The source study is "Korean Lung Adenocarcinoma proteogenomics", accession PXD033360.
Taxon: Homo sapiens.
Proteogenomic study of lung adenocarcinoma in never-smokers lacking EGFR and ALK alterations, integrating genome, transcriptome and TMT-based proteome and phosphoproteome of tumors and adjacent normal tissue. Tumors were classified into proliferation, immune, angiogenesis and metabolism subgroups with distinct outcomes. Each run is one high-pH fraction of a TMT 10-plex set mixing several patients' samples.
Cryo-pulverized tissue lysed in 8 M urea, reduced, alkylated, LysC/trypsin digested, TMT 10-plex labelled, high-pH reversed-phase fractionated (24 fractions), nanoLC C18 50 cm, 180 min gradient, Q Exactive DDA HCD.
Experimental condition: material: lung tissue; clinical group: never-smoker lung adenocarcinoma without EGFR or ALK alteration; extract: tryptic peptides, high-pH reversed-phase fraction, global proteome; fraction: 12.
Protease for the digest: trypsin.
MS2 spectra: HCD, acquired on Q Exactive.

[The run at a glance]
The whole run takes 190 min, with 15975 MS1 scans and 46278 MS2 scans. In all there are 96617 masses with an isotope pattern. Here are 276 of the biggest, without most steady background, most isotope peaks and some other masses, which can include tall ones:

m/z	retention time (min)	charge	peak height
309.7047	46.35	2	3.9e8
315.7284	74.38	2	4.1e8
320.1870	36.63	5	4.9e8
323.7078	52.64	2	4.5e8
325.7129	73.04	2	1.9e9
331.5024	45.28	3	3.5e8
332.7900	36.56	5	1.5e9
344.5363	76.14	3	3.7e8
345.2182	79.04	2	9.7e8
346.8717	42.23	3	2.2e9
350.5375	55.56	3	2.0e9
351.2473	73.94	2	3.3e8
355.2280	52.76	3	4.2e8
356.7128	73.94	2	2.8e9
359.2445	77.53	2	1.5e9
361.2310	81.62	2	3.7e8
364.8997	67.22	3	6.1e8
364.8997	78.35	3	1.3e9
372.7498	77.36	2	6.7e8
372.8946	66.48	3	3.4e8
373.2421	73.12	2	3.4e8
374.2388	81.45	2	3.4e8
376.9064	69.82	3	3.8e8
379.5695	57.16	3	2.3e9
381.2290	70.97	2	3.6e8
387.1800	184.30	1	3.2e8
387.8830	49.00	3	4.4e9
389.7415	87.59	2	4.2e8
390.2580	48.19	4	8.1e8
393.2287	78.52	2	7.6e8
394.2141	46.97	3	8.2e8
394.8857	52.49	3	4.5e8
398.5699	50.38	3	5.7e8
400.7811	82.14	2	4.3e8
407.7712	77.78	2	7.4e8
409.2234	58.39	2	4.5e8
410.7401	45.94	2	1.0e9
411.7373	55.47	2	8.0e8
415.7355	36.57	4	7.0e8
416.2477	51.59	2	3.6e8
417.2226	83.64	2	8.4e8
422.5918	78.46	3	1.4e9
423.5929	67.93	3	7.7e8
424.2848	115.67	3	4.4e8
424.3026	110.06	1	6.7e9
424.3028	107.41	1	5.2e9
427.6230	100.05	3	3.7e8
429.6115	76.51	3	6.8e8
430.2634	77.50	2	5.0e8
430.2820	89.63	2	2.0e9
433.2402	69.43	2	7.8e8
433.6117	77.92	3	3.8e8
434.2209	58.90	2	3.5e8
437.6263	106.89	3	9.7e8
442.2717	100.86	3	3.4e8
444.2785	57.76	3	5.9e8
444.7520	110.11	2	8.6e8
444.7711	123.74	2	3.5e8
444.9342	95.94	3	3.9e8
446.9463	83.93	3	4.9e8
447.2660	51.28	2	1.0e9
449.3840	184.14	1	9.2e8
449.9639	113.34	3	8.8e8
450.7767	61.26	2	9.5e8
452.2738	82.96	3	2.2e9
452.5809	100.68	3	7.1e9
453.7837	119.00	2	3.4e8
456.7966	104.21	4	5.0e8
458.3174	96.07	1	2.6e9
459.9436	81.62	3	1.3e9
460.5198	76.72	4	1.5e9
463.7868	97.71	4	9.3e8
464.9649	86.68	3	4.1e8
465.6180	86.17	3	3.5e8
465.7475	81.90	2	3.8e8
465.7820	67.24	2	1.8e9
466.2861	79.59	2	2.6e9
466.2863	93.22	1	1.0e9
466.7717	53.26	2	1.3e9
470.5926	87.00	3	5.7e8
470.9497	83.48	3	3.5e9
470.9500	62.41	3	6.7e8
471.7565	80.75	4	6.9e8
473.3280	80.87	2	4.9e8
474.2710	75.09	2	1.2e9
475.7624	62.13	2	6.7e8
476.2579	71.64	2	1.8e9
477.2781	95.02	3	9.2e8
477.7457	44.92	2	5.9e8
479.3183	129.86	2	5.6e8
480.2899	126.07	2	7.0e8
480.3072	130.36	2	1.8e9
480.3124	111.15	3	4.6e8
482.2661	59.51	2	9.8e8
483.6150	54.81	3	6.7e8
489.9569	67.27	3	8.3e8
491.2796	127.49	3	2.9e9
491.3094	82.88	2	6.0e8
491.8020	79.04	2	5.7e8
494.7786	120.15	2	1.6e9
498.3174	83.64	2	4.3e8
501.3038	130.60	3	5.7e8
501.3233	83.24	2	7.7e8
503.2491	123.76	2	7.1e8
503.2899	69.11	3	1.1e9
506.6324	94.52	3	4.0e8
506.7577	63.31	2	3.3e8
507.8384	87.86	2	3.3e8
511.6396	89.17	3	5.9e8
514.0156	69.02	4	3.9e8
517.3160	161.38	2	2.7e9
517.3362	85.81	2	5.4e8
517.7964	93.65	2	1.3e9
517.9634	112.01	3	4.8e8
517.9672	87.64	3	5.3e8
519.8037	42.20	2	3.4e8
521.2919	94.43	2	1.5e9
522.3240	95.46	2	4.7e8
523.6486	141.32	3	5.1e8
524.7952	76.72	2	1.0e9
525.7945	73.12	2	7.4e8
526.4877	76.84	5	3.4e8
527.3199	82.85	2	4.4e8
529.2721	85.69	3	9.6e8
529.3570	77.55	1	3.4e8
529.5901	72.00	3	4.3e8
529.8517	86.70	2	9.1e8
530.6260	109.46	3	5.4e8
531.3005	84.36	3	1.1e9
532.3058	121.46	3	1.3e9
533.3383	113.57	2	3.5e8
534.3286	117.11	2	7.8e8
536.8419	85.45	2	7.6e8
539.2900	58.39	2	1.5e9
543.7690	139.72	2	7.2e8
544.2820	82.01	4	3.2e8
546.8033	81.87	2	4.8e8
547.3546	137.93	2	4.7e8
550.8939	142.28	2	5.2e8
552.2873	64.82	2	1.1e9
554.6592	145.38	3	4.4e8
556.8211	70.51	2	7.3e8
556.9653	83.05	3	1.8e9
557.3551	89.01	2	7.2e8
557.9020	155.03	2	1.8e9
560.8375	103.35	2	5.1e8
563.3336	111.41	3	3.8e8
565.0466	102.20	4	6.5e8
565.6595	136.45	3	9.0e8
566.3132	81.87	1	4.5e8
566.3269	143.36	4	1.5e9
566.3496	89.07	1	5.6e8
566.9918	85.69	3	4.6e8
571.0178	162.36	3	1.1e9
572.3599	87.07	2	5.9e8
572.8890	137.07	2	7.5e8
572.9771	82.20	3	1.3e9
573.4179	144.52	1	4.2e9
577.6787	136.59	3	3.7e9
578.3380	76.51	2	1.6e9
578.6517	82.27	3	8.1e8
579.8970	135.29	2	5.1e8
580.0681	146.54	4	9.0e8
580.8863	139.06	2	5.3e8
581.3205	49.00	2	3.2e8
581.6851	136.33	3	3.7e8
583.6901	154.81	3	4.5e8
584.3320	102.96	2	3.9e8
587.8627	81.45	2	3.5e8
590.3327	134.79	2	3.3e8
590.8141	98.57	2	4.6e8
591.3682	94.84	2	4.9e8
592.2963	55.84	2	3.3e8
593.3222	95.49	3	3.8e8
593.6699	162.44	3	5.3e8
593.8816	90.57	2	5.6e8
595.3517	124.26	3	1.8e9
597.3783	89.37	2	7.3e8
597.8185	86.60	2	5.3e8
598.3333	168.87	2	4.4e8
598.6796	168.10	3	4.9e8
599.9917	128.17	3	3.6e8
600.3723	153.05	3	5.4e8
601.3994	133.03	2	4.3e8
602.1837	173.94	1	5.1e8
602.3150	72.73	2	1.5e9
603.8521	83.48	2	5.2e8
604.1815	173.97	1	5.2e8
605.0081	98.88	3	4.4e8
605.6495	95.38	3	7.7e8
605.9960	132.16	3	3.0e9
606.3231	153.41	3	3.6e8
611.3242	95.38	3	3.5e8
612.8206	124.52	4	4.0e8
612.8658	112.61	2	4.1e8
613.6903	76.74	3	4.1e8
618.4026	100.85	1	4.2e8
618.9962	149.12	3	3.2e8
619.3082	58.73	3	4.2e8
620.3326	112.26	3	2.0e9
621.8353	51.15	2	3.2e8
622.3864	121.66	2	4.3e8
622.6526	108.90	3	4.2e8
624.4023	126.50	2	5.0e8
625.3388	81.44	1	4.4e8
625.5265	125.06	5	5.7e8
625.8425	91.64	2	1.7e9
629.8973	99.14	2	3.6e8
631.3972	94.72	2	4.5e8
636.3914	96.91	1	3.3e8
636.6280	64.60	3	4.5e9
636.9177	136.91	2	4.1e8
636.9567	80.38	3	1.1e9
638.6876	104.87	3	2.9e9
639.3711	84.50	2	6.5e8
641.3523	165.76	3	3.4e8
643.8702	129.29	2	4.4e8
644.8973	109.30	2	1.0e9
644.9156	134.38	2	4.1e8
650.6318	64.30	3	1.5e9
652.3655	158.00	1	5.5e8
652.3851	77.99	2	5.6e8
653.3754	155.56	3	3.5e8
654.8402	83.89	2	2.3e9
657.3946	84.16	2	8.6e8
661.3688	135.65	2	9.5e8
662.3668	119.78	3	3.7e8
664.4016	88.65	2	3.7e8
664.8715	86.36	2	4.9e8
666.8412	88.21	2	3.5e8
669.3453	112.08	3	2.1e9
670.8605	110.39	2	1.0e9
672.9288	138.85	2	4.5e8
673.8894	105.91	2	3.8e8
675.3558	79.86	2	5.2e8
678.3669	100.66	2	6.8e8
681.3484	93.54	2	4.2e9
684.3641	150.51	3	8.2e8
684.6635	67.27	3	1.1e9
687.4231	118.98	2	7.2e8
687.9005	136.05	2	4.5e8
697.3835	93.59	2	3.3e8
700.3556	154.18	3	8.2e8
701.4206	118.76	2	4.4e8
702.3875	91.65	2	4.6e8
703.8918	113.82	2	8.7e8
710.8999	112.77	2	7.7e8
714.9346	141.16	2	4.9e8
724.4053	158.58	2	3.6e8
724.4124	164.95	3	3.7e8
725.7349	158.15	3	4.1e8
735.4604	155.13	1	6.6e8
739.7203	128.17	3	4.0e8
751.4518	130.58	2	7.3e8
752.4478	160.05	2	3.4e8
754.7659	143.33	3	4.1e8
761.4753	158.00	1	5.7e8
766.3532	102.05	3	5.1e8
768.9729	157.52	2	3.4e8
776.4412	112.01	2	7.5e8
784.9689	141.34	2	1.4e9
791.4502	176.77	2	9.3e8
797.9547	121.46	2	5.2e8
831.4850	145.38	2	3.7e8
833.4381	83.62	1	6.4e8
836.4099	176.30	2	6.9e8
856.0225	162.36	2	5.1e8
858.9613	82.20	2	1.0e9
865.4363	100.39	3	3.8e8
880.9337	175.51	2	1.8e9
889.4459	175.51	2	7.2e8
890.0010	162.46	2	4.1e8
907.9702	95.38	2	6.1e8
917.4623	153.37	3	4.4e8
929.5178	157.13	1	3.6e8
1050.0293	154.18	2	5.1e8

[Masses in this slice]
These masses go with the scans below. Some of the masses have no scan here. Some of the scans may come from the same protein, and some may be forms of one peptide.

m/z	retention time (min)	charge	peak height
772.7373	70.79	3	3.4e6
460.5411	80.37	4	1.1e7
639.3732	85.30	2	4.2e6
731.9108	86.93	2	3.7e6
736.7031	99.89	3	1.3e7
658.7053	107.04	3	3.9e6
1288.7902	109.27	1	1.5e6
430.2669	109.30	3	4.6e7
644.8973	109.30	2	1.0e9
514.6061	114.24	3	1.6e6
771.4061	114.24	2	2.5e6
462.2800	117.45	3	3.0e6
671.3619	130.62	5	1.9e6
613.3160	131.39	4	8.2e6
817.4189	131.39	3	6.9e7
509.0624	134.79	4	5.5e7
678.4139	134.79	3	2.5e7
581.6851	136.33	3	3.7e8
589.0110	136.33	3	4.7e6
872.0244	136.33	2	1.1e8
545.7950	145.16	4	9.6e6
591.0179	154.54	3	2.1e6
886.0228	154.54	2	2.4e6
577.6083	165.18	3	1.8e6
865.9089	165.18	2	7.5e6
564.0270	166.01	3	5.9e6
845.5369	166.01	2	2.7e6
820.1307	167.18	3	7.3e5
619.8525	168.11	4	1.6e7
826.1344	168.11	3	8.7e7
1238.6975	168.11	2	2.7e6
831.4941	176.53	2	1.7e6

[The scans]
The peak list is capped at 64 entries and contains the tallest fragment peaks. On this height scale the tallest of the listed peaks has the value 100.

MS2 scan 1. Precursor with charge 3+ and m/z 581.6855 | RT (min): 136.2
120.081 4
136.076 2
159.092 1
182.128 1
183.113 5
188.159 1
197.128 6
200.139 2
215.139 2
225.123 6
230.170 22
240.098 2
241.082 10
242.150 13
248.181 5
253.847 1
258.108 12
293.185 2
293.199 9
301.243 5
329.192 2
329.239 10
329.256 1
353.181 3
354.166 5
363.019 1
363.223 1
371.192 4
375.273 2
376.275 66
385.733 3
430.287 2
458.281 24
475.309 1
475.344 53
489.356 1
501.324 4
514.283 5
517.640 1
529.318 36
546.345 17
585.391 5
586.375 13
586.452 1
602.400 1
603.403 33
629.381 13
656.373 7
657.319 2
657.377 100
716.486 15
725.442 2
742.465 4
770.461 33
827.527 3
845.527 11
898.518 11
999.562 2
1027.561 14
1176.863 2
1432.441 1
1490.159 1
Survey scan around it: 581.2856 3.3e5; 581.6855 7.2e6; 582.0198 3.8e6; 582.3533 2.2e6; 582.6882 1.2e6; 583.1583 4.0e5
Likeliest peptide: (tmt)-VEAQLQELQVK(tmt) [0.99]
Protein: Myosin-9 (MYH9, P35579)
Assignments: y(1) (376.28); y(2) (475.34); y(3) (603.40); y(4) (716.49); y(5) (845.53); b(1) (329.24); b(2) (458.28); b(3) (529.32); b(4) (657.38); b(5) (770.46); b(6) (898.52); b(7) (1027.56); y(3)-H2O (585.39); y(3)-NH3 (586.38); a(1) (301.24); a(2) (430.29); a(3) (501.32); a(4) (629.38); a(5) (742.47); a(7) (999.56); int(QE-H2O) (240.10); int(QL) (242.15); int(QE) (258.11); int(LQE-H2O) (353.18); int(LQE) (371.19); cleaved tag (230.17)

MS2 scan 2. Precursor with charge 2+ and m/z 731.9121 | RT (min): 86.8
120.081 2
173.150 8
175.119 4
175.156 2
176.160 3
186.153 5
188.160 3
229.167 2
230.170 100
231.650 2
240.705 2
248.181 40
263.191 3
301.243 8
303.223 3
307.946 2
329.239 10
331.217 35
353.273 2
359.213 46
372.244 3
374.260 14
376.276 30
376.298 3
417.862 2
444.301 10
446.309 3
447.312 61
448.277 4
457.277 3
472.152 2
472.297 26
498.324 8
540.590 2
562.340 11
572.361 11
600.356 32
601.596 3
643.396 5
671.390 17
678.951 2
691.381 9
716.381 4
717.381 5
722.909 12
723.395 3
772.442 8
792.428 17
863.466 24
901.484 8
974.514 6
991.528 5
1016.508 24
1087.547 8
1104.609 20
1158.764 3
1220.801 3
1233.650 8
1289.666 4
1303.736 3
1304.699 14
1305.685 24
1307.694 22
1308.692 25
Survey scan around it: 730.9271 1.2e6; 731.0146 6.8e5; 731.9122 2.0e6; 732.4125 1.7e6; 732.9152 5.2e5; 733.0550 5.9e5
Likeliest peptide: (tmt)-ELQATEDAK(tmt) [0.99]
Protein: Myosin-9 (MYH9, P35579) (or a close relative)
Assignments: y(1) (376.28); y(2) (447.31); y(3) (562.34); y(4) (691.38); y(5) (792.43); y(6) (863.47); y(7) (991.53); y(8) (1104.61); b(1) (359.21); b(2) (472.30); b(3) (600.36); b(4) (671.39); b(5) (772.44); b(6) (901.48); b(7) (1016.51); b(8) (1087.55); a(1) (331.22); a(2) (444.30); a(3) (572.36); a(4) (643.40); precursor-H2O 2+ (722.91); precursor-NH3 2+ (723.40); cleaved tag (230.17)

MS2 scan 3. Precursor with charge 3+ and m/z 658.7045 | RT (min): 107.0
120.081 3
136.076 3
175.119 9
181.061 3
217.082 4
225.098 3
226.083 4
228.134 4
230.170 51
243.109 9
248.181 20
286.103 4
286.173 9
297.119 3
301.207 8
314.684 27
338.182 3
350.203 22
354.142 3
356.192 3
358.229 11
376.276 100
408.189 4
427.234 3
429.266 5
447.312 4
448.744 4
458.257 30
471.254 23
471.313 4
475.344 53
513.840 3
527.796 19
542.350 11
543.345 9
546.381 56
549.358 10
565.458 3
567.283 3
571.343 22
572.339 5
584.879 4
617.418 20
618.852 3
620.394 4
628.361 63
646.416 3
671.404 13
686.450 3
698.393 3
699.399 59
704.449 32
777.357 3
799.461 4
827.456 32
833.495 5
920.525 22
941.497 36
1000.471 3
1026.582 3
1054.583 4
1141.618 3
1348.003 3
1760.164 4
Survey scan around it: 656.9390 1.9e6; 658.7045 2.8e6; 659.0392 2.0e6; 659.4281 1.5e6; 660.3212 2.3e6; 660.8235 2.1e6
Likeliest peptide: (tmt)-GGNLGAQNLSESAAVK(tmt) [0.99]
Protein: Parkinson disease protein 7 (PARK7, Q99497)
Assignments: y(1) (376.28); y(2) (475.34); y(3) (546.38); y(4) (617.42); y(5) (704.45); y(6) (833.50); y(7) (920.53); b(3) (458.26); b(4) (571.34); b(5) (628.36); b(6) (699.40); b(7) (827.46); b(8) (941.50); b(9) (1054.58); b(10) (1141.62); a(4) (543.35); a(6) (671.40); a(7) (799.46); a(9) (1026.58); int(SE) (217.08); int(NL) (228.13); int(QN) (243.11); int(QNL) (356.19); cleaved tag (230.17)

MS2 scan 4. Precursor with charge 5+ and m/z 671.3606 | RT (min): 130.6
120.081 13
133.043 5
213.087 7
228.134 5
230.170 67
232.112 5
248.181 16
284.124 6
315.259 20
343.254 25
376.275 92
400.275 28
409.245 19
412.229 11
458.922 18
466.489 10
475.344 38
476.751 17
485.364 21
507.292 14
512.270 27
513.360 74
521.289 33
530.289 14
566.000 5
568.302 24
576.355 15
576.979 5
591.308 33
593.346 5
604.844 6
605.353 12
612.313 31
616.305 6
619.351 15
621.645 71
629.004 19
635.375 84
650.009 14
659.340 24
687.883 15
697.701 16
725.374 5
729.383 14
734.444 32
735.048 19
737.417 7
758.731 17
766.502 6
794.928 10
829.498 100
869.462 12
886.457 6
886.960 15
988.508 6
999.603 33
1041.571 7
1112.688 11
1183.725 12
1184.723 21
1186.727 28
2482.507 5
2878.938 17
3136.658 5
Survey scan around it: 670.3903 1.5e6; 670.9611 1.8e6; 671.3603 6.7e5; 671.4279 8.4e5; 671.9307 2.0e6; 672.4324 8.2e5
Likeliest peptide: (tmt)-K(tmt)DDSHPVHVDNC(cam)ILN(deam)AETLVC(cam)VK(tmt) via the M+1 peak [0.45]; or (tmt)-K(tmt)DDSHPVHVDNC(cam)ILNAETLVC(cam)VK(tmt) via the M+2 peak [0.40]
Protein: Prolyl 3-hydroxylase 1 (P3H1, Q32P28)
Assignments for the leading candidate: y(1) (376.28); y(2) (475.34); y(3) (635.38); y(4) (734.44); b(3) 2+ (409.25); b(5) (1041.57); b(5) 2+ (521.29); b(7) 2+ (619.35); b(8) 2+ (687.88); b(8) 3+ (458.92); b(9) 2+ (737.42); b(10) 2+ (794.93); b(10) 3+ (530.29); b(11) 3+ (568.30); b(12) 3+ (621.65); b(13) 2+ (988.51); b(13) 3+ (659.34); C(cam) immonium (133.04); cleaved tag (230.17)

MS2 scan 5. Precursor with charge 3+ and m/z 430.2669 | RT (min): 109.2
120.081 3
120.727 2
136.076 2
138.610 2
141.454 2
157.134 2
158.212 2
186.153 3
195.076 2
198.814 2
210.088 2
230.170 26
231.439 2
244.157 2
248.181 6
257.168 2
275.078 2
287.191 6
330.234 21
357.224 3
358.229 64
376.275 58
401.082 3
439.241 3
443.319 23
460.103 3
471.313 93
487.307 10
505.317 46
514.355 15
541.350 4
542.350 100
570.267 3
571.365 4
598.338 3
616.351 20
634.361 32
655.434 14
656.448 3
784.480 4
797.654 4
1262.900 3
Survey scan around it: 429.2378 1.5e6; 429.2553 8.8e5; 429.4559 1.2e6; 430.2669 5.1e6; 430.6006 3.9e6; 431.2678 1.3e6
Likeliest peptide: (tmt)-GALALEEK(tmt) [0.99]
Protein: Myosin-9 (MYH9, P35579)
Assignments: y(1) (376.28); y(2) (505.32); y(3) (634.36); b(1) (287.19); b(2) (358.23); b(3) (471.31); b(4) (542.35); b(5) (655.43); b(6) (784.48); y(2)-H2O (487.31); y(2)-H2O 2+ (244.16); y(3)-H2O (616.35); a(2) (330.23); a(3) (443.32); a(4) (514.36); cleaved tag (230.17)

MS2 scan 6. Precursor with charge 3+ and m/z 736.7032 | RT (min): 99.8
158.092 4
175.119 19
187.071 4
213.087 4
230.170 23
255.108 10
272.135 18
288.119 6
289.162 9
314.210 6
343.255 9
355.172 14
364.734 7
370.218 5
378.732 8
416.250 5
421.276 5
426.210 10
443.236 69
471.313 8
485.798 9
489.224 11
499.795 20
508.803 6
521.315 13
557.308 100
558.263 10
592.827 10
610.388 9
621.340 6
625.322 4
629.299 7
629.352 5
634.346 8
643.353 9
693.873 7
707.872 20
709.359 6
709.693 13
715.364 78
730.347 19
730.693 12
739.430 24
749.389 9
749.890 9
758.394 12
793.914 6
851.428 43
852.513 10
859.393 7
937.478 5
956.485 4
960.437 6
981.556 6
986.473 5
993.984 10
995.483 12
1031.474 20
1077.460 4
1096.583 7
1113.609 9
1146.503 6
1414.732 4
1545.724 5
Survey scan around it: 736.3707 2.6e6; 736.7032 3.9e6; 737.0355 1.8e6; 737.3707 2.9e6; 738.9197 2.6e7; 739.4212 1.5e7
Likeliest peptide: (tmt)-LQRELEDATETADAM(ox)NR [0.90]
Protein: Myosin-9 (MYH9, P35579)
Assignments: y(1) (175.12); y(2) (289.16); b(1) (343.26); b(2) (471.31); b(3) 2+ (314.21); b(4) 2+ (378.73); b(6) 2+ (499.80); b(7) (1113.61); b(7) 2+ (557.31); b(8) 2+ (592.83); b(9) 2+ (643.35); b(10) (1414.73); b(10) 2+ (707.87); b(11) 2+ (758.39); b(12) 2+ (793.91); b(13) 2+ (851.43); y(1)-NH3 (158.09); y(2)-NH3 (272.14); y(4)-CH4SO (443.24); y(4)-H2O (489.22); y(5)-CH4SO (558.26); y(6)-CH4SO (629.30); y(7)-CH4SO (730.35); y(8)-CH4SO (859.39); y(9)-CH4SO (960.44); y(10)-CH4SO (1031.47); y(10)-H2O (1077.46); y(11)-CH4SO (1146.50); b(3)-NH3 (610.39); b(4)-NH3 (739.43); b(4)-NH3 2+ (370.22); b(5)-NH3 (852.51); b(6)-NH3 (981.56); b(7)-NH3 (1096.58); b(9)-H2O 2+ (634.35); b(11)-H2O 2+ (749.39); b(11)-NH3 2+ (749.89); precursor-CH4SO 3+ (715.36); precursor-H2O 3+ (730.69); int(DA) (187.07); int(DAT) (288.12); cleaved tag (230.17)

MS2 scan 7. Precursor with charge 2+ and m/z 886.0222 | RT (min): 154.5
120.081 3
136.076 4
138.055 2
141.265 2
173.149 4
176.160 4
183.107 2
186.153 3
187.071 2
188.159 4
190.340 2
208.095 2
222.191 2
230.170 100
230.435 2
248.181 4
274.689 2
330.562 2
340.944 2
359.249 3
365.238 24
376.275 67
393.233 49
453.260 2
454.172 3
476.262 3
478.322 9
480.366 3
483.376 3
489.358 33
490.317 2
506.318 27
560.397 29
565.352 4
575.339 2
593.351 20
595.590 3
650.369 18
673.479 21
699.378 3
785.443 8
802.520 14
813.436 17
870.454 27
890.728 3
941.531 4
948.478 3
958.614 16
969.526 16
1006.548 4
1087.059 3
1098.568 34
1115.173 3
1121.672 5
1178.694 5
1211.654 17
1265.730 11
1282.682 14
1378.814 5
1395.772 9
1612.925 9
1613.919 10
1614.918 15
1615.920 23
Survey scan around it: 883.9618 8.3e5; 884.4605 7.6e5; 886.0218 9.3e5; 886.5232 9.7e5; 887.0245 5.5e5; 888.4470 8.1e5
Likeliest peptide: (tmt)-YLSGYGVELAIK(tmt) [0.99]
Protein: UDP-glucose:glycoprotein glucosyltransferase 1 (UGGT1, Q9NYU2) (or a close relative)
Assignments: y(1) (376.28); y(2) (489.36); y(3) (560.40); y(4) (673.48); y(5) (802.52); y(7) (958.61); y(8) (1121.67); y(9) (1178.69); y(10) (1265.73); y(11) (1378.81); b(1) (393.23); b(2) (506.32); b(3) (593.35); b(4) (650.37); b(5) (813.44); b(6) (870.45); b(7) (969.53); b(8) (1098.57); b(9) (1211.65); b(10) (1282.68); b(11) (1395.77); y(1)-NH3 (359.25); b(3)-H2O (575.34); a(1) (365.24); a(2) (478.32); a(3) (565.35); a(5) (785.44); a(7) (941.53); Y immonium (136.08); cleaved tag (230.17)

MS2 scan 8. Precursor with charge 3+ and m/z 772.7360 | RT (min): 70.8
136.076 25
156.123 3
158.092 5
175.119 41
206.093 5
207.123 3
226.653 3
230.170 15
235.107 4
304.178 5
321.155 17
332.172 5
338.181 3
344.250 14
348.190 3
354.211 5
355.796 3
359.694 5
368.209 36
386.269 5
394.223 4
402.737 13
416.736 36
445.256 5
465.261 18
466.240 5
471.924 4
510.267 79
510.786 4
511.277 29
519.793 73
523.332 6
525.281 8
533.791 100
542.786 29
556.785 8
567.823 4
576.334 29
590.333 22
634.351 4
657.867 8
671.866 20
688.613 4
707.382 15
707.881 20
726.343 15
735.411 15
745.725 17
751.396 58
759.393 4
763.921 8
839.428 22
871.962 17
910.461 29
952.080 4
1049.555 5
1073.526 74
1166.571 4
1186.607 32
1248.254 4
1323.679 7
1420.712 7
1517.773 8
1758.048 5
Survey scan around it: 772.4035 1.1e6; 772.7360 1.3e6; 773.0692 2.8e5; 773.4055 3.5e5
Likeliest peptide: (tmt)-RHEM(ox)PPHIYAITDTAYR [0.90]
Protein: Myosin-9 (MYH9, P35579)
Assignments: y(1) (175.12); y(2) (338.18); y(4) (510.27); y(6) (726.34); y(7) (839.43); y(8) (910.46); y(9) (1073.53); y(10) (1186.61); y(11) (1323.68); y(12) (1420.71); y(13) (1517.77); y(13) 2+ (759.39); b(1) (386.27); b(2) (523.33); y(1)-NH3 (158.09); y(2)-NH3 (321.16); b(4)-CH4SO (735.41); b(7)-H2O 2+ (556.79); precursor-CH4SO 3+ (751.40); int(PPH) (332.17); int(IYA) (348.19); int(PPHI) (445.26); Y immonium (136.08); cleaved tag (230.17)

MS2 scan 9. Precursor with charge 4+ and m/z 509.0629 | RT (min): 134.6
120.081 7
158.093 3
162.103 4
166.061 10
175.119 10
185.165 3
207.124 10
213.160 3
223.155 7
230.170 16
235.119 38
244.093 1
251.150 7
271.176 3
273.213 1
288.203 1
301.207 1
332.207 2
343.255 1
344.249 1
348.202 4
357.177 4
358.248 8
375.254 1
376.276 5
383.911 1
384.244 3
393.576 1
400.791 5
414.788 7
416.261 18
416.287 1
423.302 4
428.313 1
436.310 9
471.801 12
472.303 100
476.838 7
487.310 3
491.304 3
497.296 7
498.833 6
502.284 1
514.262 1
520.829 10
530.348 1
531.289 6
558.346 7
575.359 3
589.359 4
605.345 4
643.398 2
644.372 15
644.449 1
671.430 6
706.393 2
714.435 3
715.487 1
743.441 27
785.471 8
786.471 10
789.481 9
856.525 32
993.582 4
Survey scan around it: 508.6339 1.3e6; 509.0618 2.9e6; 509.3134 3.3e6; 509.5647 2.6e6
Likeliest peptide: (tmt)-AGK(tmt)LDPHLVLDQLR [0.99]
Protein: Myosin-9 (MYH9, P35579) (or a close relative)
Assignments: y(1) (175.12); y(2) (288.20); y(3) (416.26); y(4) (531.29); y(5) (644.37); y(6) (743.44); y(7) (856.53); y(8) (993.58); y(8) 2+ (497.30); b(1) (301.21); b(3) (715.49); b(3) 2+ (358.25); b(4) 2+ (414.79); b(5) 2+ (472.30); b(6) 2+ (520.83); b(7) 2+ (589.36); y(1)-NH3 (158.09); y(2)-NH3 (271.18); y(4)-NH3 (514.26); a(1) (273.21); int(LV-CO) (185.17); int(PH-CO) (207.12); int(LV) (213.16); int(HL-CO) (223.16); int(PH) (235.12); int(DQ) (244.09); int(HL) (251.15); int(PHL) (348.20); int(LDQ) (357.18); int(GK(tmt)LD) (643.40); cleaved tag (230.17)

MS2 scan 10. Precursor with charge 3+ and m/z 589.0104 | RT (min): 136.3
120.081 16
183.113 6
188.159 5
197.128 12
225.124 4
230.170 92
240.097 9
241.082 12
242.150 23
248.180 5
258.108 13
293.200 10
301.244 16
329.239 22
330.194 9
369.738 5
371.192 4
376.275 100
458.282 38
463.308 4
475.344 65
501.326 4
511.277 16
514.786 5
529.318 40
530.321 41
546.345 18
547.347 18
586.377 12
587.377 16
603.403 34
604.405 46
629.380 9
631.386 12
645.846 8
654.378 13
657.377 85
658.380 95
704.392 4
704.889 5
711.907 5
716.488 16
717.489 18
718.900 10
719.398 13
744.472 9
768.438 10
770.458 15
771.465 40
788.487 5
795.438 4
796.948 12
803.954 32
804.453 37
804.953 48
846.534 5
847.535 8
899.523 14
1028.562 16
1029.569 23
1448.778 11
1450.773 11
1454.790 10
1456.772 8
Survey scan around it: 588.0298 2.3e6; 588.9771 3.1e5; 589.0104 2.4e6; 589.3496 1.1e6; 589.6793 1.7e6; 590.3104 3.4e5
Against scan 1, this peptide measures about 21.97 Da heavier. Recurring here: that scan's b(2), b(3), b(4), b(5), y(1), y(2), y(3) and y(4).
Likeliest peptide: (tmt)-VEAQLQELQVK(tmt) + a sodium ion in place of a proton (+21.982 Da) (site open) [0.90]
Protein: Myosin-9 (MYH9, P35579)
Assignments: y(1) (376.28); y(2) (475.34); y(3) (603.40); y(4) (716.49); y(9) 2+ (654.38); y(10) 2+ (718.90); b(1) (329.24); b(2) (458.28); b(3) (529.32); b(4) (657.38); b(5) (770.46); y(3)-NH3 (586.38); a(1) (301.24); a(3) (501.33); a(4) (629.38); cleaved tag (230.17); y(10) 2+ isotope (719.40)

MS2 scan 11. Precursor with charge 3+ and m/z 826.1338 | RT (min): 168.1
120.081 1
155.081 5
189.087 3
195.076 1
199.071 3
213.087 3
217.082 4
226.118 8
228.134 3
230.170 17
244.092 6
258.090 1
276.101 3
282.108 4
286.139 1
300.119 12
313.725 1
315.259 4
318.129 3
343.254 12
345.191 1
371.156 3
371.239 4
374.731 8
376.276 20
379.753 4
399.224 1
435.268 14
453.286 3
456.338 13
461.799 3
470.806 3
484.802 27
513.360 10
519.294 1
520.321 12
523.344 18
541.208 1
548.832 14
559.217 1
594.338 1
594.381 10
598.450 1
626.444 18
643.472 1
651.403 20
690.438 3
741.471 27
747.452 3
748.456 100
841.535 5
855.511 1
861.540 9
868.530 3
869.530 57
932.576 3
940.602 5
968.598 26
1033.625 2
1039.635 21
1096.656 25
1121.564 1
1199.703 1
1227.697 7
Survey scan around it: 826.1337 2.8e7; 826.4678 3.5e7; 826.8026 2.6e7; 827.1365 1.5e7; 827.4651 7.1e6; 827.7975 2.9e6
Likeliest peptide: (tmt)-IIGLDQVAGMSETALPGAFK(tmt) [0.99]
Protein: Myosin-9 (MYH9, P35579)
Assignments: y(1) (376.28); y(2) (523.34); y(3) (594.38); y(4) (651.40); y(5) (748.46); y(5) 2+ (374.73); y(6) (861.54); y(7) (932.58); y(8) (1033.63); b(1) (343.25); b(2) (456.34); b(3) (513.36); b(4) (626.44); b(5) (741.47); b(6) (869.53); b(7) (968.60); b(8) (1039.64); b(9) (1096.66); b(10) (1227.70); a(1) (315.26); a(4) (598.45); a(6) (841.54); a(7) (940.60); a(10) (1199.70); int(PG) (155.08); int(SE-CO) (189.09); int(SE-H2O) (199.07); int(SE) (217.08); int(PGA) (226.12); int(QV) (228.13); int(DQ) (244.09); int(GMS-H2O) (258.09); int(GMS) (276.10); int(GLD) (286.14); int(SET-H2O) (300.12); int(SET) (318.13); int(IGLD) (399.22); F immonium (120.08); cleaved tag (230.17)

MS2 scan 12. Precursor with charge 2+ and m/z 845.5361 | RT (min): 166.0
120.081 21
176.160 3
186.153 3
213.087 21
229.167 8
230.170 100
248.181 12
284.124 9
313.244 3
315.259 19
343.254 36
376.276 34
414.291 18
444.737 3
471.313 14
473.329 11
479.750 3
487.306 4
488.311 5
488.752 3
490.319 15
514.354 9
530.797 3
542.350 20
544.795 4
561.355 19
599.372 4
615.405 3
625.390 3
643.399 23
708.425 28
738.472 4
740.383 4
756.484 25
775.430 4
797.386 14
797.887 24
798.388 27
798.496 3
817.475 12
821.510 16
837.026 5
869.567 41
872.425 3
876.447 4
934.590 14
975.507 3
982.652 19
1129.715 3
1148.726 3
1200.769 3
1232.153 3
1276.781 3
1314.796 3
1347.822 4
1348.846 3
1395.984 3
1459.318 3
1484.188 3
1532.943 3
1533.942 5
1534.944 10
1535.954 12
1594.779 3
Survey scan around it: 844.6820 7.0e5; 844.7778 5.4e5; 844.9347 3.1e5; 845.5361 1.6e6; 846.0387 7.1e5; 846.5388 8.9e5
Likeliest peptide: (tmt)-LAGATLLIFANK(tmt) [0.99]
Protein: ADP-ribosylation factor-like protein 2 (ARL2, P36404)
Assignments: y(1) (376.28); y(2) (490.32); y(3) (561.36); y(4) (708.43); y(5) (821.51); y(6) (934.59); y(8) (1148.73); y(10) (1276.78); y(11) (1347.82); b(1) (343.25); b(2) (414.29); b(3) (471.31); b(4) (542.35); b(5) (643.40); b(6) (756.48); b(7) (869.57); b(8) (982.65); b(9) (1129.72); b(11) (1314.80); b(5)-H2O (625.39); b(6)-H2O (738.47); a(1) (315.26); a(4) (514.35); a(5) (615.41); precursor-NH3 2+ (837.03); F immonium (120.08); cleaved tag (230.17)

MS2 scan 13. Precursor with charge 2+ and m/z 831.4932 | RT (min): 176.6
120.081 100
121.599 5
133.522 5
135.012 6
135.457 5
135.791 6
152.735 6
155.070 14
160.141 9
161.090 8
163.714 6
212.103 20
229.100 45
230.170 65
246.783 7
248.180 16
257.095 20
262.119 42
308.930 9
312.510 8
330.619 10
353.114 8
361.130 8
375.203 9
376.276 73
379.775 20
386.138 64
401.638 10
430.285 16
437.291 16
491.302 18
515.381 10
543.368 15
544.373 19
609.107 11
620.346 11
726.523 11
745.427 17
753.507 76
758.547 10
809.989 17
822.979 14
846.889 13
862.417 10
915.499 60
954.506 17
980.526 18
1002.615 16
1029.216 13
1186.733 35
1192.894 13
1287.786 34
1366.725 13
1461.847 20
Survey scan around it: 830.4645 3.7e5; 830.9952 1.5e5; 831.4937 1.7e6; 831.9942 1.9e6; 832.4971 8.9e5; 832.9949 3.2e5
Likeliest peptide: none found

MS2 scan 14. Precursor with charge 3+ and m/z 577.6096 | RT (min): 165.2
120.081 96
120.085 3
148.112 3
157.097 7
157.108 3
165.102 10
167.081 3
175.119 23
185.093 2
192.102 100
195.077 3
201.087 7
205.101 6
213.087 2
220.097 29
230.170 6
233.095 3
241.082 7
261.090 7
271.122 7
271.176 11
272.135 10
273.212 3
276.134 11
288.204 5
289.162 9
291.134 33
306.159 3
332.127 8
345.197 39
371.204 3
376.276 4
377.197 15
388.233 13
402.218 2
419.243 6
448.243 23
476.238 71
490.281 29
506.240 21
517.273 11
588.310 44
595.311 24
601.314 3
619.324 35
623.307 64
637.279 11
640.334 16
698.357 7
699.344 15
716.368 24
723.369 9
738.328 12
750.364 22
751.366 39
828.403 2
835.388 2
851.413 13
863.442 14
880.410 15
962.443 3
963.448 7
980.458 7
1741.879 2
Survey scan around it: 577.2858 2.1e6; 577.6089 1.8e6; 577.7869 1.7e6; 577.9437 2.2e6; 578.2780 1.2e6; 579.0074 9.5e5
Likeliest peptide: (tmt)-DMFQETMEAMRI [0.99]
Protein: Myosin-9 (MYH9, P35579)
Assignments: y(2) (288.20); y(3) (419.24); y(4) (490.28); y(5) (619.32); y(6) (750.36); y(7) (851.41); y(8) (980.46); b(1) (345.20); b(2) (476.24); b(3) (623.31); b(4) (751.37); b(5) (880.41); y(2)-NH3 (271.18); y(3)-NH3 (402.22); y(5)-H2O (601.31); y(8)-H2O (962.44); b(6)-H2O (963.45); a(2) (448.24); a(3) (595.31); a(4) (723.37); int(EA) (201.09); int(TM-CO) (205.10); int(TM) (233.10); int(ME) (261.09); int(FQ) (276.13); int(MEA) (332.13); F immonium (120.08); cleaved tag (230.17)

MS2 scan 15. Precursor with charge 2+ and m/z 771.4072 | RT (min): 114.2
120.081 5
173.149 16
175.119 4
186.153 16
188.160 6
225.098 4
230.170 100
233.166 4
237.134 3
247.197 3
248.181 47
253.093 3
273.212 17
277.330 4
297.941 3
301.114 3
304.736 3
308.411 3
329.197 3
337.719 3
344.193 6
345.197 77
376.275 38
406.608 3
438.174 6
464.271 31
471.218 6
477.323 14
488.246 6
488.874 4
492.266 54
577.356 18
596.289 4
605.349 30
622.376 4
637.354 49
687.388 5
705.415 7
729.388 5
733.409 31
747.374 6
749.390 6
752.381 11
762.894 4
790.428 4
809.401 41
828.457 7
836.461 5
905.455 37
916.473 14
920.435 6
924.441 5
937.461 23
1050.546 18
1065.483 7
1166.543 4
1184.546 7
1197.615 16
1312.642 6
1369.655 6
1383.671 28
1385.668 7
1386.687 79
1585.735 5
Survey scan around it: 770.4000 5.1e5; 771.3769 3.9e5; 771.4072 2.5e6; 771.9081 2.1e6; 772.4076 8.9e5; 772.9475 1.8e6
Likeliest peptide: (tmt)-DFLQGDC(cam)TK(tmt) [0.99]
Protein: GDP-mannose 4,6 dehydratase (GMDS, O60547)
Assignments: y(1) (376.28); y(2) (477.32); y(3) (637.35); y(4) (752.38); y(5) (809.40); y(6) (937.46); y(7) (1050.55); y(8) (1197.62); b(1) (345.20); b(2) (492.27); b(3) (605.35); b(4) (733.41); b(5) (790.43); b(6) (905.46); b(7) (1065.48); b(8) (1166.54); y(6)-NH3 (920.44); a(2) (464.27); a(3) (577.36); a(4) (705.42); precursor-NH3 2+ (762.89); int(QGD) (301.11); F immonium (120.08); cleaved tag (230.17)

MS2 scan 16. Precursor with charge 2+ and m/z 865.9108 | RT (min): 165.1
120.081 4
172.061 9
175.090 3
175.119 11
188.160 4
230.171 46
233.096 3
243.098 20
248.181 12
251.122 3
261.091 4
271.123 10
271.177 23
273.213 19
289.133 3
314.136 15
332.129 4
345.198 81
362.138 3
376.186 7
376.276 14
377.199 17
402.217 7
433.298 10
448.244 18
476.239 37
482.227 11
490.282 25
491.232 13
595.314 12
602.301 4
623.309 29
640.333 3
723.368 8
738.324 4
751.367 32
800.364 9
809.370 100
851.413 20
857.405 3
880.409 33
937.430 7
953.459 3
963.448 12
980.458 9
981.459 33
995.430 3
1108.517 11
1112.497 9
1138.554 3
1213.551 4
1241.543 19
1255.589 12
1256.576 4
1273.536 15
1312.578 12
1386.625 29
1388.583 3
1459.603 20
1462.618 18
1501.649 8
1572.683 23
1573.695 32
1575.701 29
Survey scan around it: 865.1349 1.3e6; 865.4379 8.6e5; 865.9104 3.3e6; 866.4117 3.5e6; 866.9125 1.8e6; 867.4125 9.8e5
Same neutral mass as scan 14, at another charge and at about the same time. Recurring here: scan 14's b(1), b(2), b(3), b(4), b(5), y(4), y(7) and y(8).
Likeliest peptide: (tmt)-DMFQETMEAMRI [0.99]
Protein: Myosin-9 (MYH9, P35579)
Assignments: y(4) (490.28); y(7) (851.41); y(8) (980.46); y(9) (1108.52); y(10) (1255.59); y(11) (1386.63); b(1) (345.20); b(2) (476.24); b(3) (623.31); b(4) (751.37); b(5) (880.41); b(6) (981.46); b(7) (1112.50); b(8) (1241.54); b(9) (1312.58); b(11) 2+ (800.36); y(2)-NH3 (271.18); y(3)-NH3 (402.22); y(5)-NH3 (602.30); b(6)-H2O (963.45); a(2) (448.24); a(3) (595.31); a(4) (723.37); a(6) (953.46); a(8) (1213.55); precursor-NH3 2+ (857.41); int(TM) (233.10); int(ME) (261.09); int(MEA) (332.13); int(ETM) (362.14); F immonium (120.08); cleaved tag (230.17)

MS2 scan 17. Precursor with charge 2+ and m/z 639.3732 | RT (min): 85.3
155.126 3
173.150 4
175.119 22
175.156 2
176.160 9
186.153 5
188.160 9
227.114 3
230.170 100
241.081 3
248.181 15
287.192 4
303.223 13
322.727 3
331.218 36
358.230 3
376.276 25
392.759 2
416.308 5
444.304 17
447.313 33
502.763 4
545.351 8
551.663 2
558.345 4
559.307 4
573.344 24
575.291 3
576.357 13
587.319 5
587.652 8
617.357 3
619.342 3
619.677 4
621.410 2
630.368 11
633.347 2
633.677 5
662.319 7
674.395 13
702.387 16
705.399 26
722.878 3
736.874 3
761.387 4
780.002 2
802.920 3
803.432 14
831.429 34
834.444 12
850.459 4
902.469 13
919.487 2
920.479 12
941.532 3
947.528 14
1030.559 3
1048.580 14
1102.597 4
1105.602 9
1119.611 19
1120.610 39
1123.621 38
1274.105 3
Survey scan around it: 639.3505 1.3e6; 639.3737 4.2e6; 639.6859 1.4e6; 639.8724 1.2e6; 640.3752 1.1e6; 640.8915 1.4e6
Likeliest peptide: (tmt)-TLEEEAK(tmt) [0.99]
Protein: Myosin-9 (MYH9, P35579)
Assignments: y(1) (376.28); y(2) (447.31); y(3) (576.36); y(4) (705.40); y(5) (834.44); y(6) (947.53); b(1) (331.22); b(2) (444.30); b(3) (573.34); b(4) (702.39); b(5) (831.43); b(6) (902.47); y(3)-H2O (558.35); a(1) (303.22); a(2) (416.31); a(3) (545.35); a(4) (674.40); a(5) (803.43); precursor-H2O 2+ (630.37); cleaved tag (230.17)

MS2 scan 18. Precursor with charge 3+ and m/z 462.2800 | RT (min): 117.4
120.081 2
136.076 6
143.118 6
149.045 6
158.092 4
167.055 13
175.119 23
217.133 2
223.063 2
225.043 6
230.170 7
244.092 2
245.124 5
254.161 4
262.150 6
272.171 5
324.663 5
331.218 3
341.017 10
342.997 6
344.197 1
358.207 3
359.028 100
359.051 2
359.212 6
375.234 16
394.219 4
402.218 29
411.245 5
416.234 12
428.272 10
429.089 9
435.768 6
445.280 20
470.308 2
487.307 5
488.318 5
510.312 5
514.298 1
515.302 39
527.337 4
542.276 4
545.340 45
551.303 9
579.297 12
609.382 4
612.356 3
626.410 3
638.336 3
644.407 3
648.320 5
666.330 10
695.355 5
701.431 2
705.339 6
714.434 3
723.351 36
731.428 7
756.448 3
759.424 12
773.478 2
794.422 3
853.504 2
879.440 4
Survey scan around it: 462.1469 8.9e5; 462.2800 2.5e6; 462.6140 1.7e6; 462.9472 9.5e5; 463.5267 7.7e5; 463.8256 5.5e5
Likeliest peptide: (tmt)-GDLPFVVPRR [0.99]
Protein: Myosin-9 (MYH9, P35579)
Assignments: y(1) (175.12); y(2) (331.22); y(3) (428.27); y(4) (527.34); y(5) (626.41); y(6) (773.48); y(7) 2+ (435.77); b(2) (402.22); b(3) (515.30); b(4) (612.36); b(5) (759.42); y(1)-NH3 (158.09); y(3)-NH3 (411.25); y(4)-NH3 (510.31); y(5)-NH3 (609.38); y(6)-NH3 (756.45); y(7)-NH3 (853.50); a(3) (487.31); a(5) (731.43); int(PFV) (344.20); F immonium (120.08); cleaved tag (230.17)

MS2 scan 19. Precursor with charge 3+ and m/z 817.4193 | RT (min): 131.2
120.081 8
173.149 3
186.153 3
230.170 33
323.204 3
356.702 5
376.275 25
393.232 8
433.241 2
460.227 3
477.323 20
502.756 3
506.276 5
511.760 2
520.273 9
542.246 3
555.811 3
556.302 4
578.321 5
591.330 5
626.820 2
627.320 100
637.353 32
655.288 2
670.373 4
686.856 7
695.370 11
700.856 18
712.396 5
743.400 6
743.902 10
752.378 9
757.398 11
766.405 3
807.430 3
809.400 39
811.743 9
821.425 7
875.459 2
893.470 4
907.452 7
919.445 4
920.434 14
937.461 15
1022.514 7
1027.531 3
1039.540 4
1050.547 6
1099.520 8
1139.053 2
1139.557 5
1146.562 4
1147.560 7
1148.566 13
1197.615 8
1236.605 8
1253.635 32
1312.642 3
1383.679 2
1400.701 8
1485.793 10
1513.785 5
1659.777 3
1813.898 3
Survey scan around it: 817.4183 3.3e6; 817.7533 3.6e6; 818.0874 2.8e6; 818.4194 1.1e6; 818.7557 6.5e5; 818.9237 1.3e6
Relative to scan 15, the neutral mass is about 908.44 Da heavier. Recurring here: scan 15's y(1), y(2), y(3), y(4), y(5), y(6), y(7) and y(8). Shifted by that mass: that scan's b(1) to 1253.64 (b(8) here), b(2) to 1400.70 (b(9) here), b(3) to 1513.79 (b(10) here), b(6) to 1813.90 (b(13) here).
Likeliest peptide: (tmt)-YYRPTEVDFLQGDC(cam)TK(tmt) [0.99]
Protein: GDP-mannose 4,6 dehydratase (GMDS, O60547)
Assignments: y(1) (376.28); y(2) (477.32); y(3) (637.35); y(4) (752.38); y(5) (809.40); y(6) (937.46); y(7) (1050.55); y(8) (1197.62); y(9) (1312.64); b(1) (393.23); b(3) (712.40); b(3) 2+ (356.70); b(6) (1039.54); b(6) 2+ (520.27); b(8) (1253.64); b(8) 2+ (627.32); b(9) (1400.70); b(9) 2+ (700.86); b(10) (1513.79); b(10) 2+ (757.40); b(11) 2+ (821.43); b(13) (1813.90); b(13) 2+ (907.45); y(6)-H2O (919.45); y(6)-NH3 (920.43); y(6)-H2O 2+ (460.23); b(3)-NH3 (695.37); b(5)-NH3 (893.47); b(6)-NH3 (1022.51); b(6)-NH3 2+ (511.76); b(8)-NH3 (1236.61); b(9)-NH3 (1383.68); a(10) (1485.79); precursor-NH3 3+ (811.74); int(PTEVD) (542.25); F immonium (120.08); cleaved tag (230.17)

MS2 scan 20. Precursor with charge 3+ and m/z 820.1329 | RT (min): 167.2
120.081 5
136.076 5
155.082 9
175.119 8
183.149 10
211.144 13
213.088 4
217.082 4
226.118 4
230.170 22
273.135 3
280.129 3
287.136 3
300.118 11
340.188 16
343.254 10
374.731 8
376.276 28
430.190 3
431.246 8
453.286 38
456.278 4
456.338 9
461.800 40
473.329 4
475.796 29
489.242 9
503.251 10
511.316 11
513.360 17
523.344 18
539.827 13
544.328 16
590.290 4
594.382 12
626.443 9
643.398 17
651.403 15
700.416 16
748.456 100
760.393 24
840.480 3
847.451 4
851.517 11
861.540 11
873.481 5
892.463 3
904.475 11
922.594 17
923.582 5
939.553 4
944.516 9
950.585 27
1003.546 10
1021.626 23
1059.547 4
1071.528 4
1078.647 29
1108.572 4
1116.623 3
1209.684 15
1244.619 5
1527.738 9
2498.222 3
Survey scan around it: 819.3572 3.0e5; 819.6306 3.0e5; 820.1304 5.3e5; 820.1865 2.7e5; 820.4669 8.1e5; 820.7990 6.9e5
Relative to scan 11, this peptide measures about 18.00 Da lighter. Shared peaks include scan 11's b(4), y(1), y(2), y(3), y(4), y(5), y(5) 2+ and y(6). Shifted by that mass: that scan's b(6) to 851.52, b(7) to 950.59, b(8) to 1021.63, b(9) to 1078.65, b(10) to 1209.68.
Likeliest peptide: (tmt)-IIGLD(-h2o)QVAGMSETALPGAFK(tmt) [0.85]
Protein: Myosin-9 (MYH9, P35579)
Assignments: y(1) (376.28); y(2) (523.34); y(3) (594.38); y(4) (651.40); y(5) (748.46); y(5) 2+ (374.73); y(6) (861.54); b(1) (343.25); b(2) (456.34); b(3) (513.36); b(4) (626.44); b(6) (851.52); b(7) (950.59); b(8) (1021.63); b(9) (1078.65); b(10) (1209.68); a(7) (922.59); int(PG) (155.08); int(LP-CO) (183.15); int(LP) (211.14); int(SE) (217.08); int(PGA) (226.12); F immonium (120.08); cleaved tag (230.17)

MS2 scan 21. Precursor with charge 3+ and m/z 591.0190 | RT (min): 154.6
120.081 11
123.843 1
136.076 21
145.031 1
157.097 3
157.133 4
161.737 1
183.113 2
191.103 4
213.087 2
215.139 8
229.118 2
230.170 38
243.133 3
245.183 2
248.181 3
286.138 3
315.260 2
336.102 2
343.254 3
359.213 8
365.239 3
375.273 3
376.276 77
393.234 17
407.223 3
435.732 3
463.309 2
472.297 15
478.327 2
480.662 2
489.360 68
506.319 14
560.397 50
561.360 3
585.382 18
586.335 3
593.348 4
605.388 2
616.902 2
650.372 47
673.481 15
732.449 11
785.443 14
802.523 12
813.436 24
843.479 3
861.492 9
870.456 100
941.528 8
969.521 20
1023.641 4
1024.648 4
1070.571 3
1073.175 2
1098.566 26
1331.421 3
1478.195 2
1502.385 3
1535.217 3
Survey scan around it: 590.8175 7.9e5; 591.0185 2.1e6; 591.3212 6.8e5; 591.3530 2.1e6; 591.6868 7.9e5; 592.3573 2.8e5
The same neutral mass as scan 7, at another charge and at about the same time. The peaks in common include that scan's b(6), b(7), b(8), y(1), y(2), y(3), y(4) and y(5).
Likeliest peptide: (tmt)-YLSGYGVELAIK(tmt) [0.99]
Protein: UDP-glucose:glycoprotein glucosyltransferase 1 (UGGT1, Q9NYU2) (or a close relative)
Assignments: y(1) (376.28); y(2) (489.36); y(2) 2+ (245.18); y(3) (560.40); y(4) (673.48); y(5) (802.52); b(1) (393.23); b(2) (506.32); b(3) (593.35); b(4) (650.37); b(5) (813.44); b(6) (870.46); b(7) (969.52); b(8) (1098.57); a(1) (365.24); a(2) (478.33); a(5) (785.44); a(7) (941.53); a(8) (1070.57); int(GV) (157.10); int(EL-CO) (215.14); int(VE) (229.12); int(EL) (243.13); int(GVE) (286.14); Y immonium (136.08); cleaved tag (230.17)

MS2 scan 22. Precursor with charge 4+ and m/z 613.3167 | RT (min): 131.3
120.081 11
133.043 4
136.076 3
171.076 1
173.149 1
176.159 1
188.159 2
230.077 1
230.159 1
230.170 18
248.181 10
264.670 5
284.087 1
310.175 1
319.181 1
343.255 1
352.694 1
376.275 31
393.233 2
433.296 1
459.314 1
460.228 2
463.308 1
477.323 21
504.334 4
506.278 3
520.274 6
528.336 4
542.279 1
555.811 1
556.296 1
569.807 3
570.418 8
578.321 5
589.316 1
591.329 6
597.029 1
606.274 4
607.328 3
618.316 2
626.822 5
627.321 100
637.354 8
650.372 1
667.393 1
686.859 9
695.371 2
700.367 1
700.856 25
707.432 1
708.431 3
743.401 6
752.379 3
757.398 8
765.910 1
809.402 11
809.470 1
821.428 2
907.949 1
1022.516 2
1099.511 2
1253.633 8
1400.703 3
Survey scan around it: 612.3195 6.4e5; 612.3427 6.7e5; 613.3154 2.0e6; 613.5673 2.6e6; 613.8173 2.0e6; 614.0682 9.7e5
Same neutral mass as scan 19, in a different charge state and at about the same time. Recurring here: scan 19's b(9) 2+, b(10) 2+, b(11) 2+, y(1), y(2), y(3), y(4) and y(5).
Likeliest peptide: (tmt)-YYRPTEVDFLQGDC(cam)TK(tmt) [0.99]
Protein: GDP-mannose 4,6 dehydratase (GMDS, O60547)
Assignments: y(1) (376.28); y(2) (477.32); y(3) (637.35); y(3) 2+ (319.18); y(4) (752.38); y(5) (809.40); b(1) (393.23); b(2) (556.30); b(6) 2+ (520.27); b(7) 2+ (569.81); b(8) (1253.63); b(8) 2+ (627.32); b(9) (1400.70); b(9) 2+ (700.86); b(10) 2+ (757.40); b(11) 2+ (821.43); y(2)-H2O (459.31); y(2)-H2O 2+ (230.16); y(3)-H2O 2+ (310.18); y(6)-H2O 2+ (460.23); b(3)-NH3 (695.37); b(6)-NH3 (1022.52); b(8)-H2O 2+ (618.32); F immonium (120.08); C(cam) immonium (133.04); Y immonium (136.08); cleaved tag (230.17)

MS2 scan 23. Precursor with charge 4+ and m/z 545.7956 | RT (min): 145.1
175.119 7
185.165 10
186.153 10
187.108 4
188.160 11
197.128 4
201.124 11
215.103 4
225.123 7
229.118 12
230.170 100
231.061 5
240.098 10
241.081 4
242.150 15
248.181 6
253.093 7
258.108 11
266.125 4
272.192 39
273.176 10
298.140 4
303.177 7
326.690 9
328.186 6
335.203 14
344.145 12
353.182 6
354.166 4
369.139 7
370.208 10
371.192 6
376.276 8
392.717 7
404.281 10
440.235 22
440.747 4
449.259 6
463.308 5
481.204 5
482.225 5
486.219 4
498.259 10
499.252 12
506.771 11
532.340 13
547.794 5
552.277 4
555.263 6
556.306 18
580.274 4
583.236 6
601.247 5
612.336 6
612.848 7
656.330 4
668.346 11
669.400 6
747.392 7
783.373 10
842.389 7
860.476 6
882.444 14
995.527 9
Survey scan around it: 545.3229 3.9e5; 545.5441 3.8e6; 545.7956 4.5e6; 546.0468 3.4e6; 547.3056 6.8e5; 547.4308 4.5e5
Likeliest peptide: (tmt)-LQQELDDLLVDLDHQR via the M+1 peak [0.99]
Protein: Myosin-9 (MYH9, P35579)
Assignments: y(1) (175.12); y(2) (303.18); y(3) (440.24); y(4) (555.26); y(5) (668.35); y(6) (783.37); y(7) (882.44); y(8) (995.53); y(9) 3+ (370.21); cleaved tag (230.17)

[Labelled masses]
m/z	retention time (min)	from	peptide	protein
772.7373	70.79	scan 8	(tmt)-RHEM(ox)PPHIYAITDTAYR	MYH9
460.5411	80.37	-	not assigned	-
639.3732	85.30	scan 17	(tmt)-TLEEEAK(tmt)	MYH9
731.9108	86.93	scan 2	(tmt)-ELQATEDAK(tmt)	MYH9 (or a close relative)
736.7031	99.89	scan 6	(tmt)-LQRELEDATETADAM(ox)NR	MYH9
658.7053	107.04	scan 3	(tmt)-GGNLGAQNLSESAAVK(tmt)	PARK7
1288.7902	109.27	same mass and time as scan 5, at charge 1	(tmt)-GALALEEK(tmt)	MYH9
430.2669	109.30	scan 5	(tmt)-GALALEEK(tmt)	MYH9
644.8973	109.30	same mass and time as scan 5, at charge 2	(tmt)-GALALEEK(tmt)	MYH9
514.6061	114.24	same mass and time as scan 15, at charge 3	(tmt)-DFLQGDC(cam)TK(tmt)	GMDS
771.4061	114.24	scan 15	(tmt)-DFLQGDC(cam)TK(tmt)	GMDS
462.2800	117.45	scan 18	(tmt)-GDLPFVVPRR	MYH9
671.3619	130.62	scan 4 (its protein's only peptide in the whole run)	(tmt)-K(tmt)DDSHPVHVDNC(cam)ILN(deam)AETLVC(cam)VK(tmt) via the M+1 peak (uncertain)	P3H1 (rests on one peptide)
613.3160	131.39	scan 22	(tmt)-YYRPTEVDFLQGDC(cam)TK(tmt)	GMDS
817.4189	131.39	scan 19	(tmt)-YYRPTEVDFLQGDC(cam)TK(tmt)	GMDS
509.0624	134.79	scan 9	(tmt)-AGK(tmt)LDPHLVLDQLR	MYH9 (or a close relative)
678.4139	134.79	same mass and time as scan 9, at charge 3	(tmt)-AGK(tmt)LDPHLVLDQLR	MYH9 (or a close relative)
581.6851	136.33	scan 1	(tmt)-VEAQLQELQVK(tmt)	MYH9
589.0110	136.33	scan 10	(tmt)-VEAQLQELQVK(tmt) + a sodium ion in place of a proton (+21.982 Da) (site open)	MYH9
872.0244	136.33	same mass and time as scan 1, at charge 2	(tmt)-VEAQLQELQVK(tmt)	MYH9
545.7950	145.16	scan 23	(tmt)-LQQELDDLLVDLDHQR via the M+1 peak	MYH9
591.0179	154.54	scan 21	(tmt)-YLSGYGVELAIK(tmt)	UGGT1 (or a close relative)
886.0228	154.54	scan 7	(tmt)-YLSGYGVELAIK(tmt)	UGGT1 (or a close relative)
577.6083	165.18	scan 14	(tmt)-DMFQETMEAMRI	MYH9
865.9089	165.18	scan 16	(tmt)-DMFQETMEAMRI	MYH9
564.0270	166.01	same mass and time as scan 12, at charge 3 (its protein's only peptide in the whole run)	(tmt)-LAGATLLIFANK(tmt)	ARL2 (rests on one peptide)
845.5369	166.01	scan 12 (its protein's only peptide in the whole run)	(tmt)-LAGATLLIFANK(tmt)	ARL2 (rests on one peptide)
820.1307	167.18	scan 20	(tmt)-IIGLD(-h2o)QVAGMSETALPGAFK(tmt)	MYH9
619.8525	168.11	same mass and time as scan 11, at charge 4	(tmt)-IIGLDQVAGMSETALPGAFK(tmt)	MYH9
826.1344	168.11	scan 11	(tmt)-IIGLDQVAGMSETALPGAFK(tmt)	MYH9
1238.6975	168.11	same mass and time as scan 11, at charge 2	(tmt)-IIGLDQVAGMSETALPGAFK(tmt)	MYH9
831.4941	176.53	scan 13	not assigned	-

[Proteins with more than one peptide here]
- Scans 1, 2, 5, 6, 8, 9, 10, 11, 14, 16, 17, 18, 20 and 23: 11 peptides of Myosin-9 (MYH9, P35579). These scans cover residues 143-159, 317-328, 618-637, 680-693, 1175-1181, 1250-1260, 1418-1433, 1547-1555, 1717-1724, 1896-1912 and 1924-1933 of its 1960 residues. 2 of the peptides could also come from a close relative.
- Scans 15, 19 and 22: 2 peptides of GDP-mannose 4,6 dehydratase (GMDS, O60547). These scans cover residues 323-338 of its 372 residues.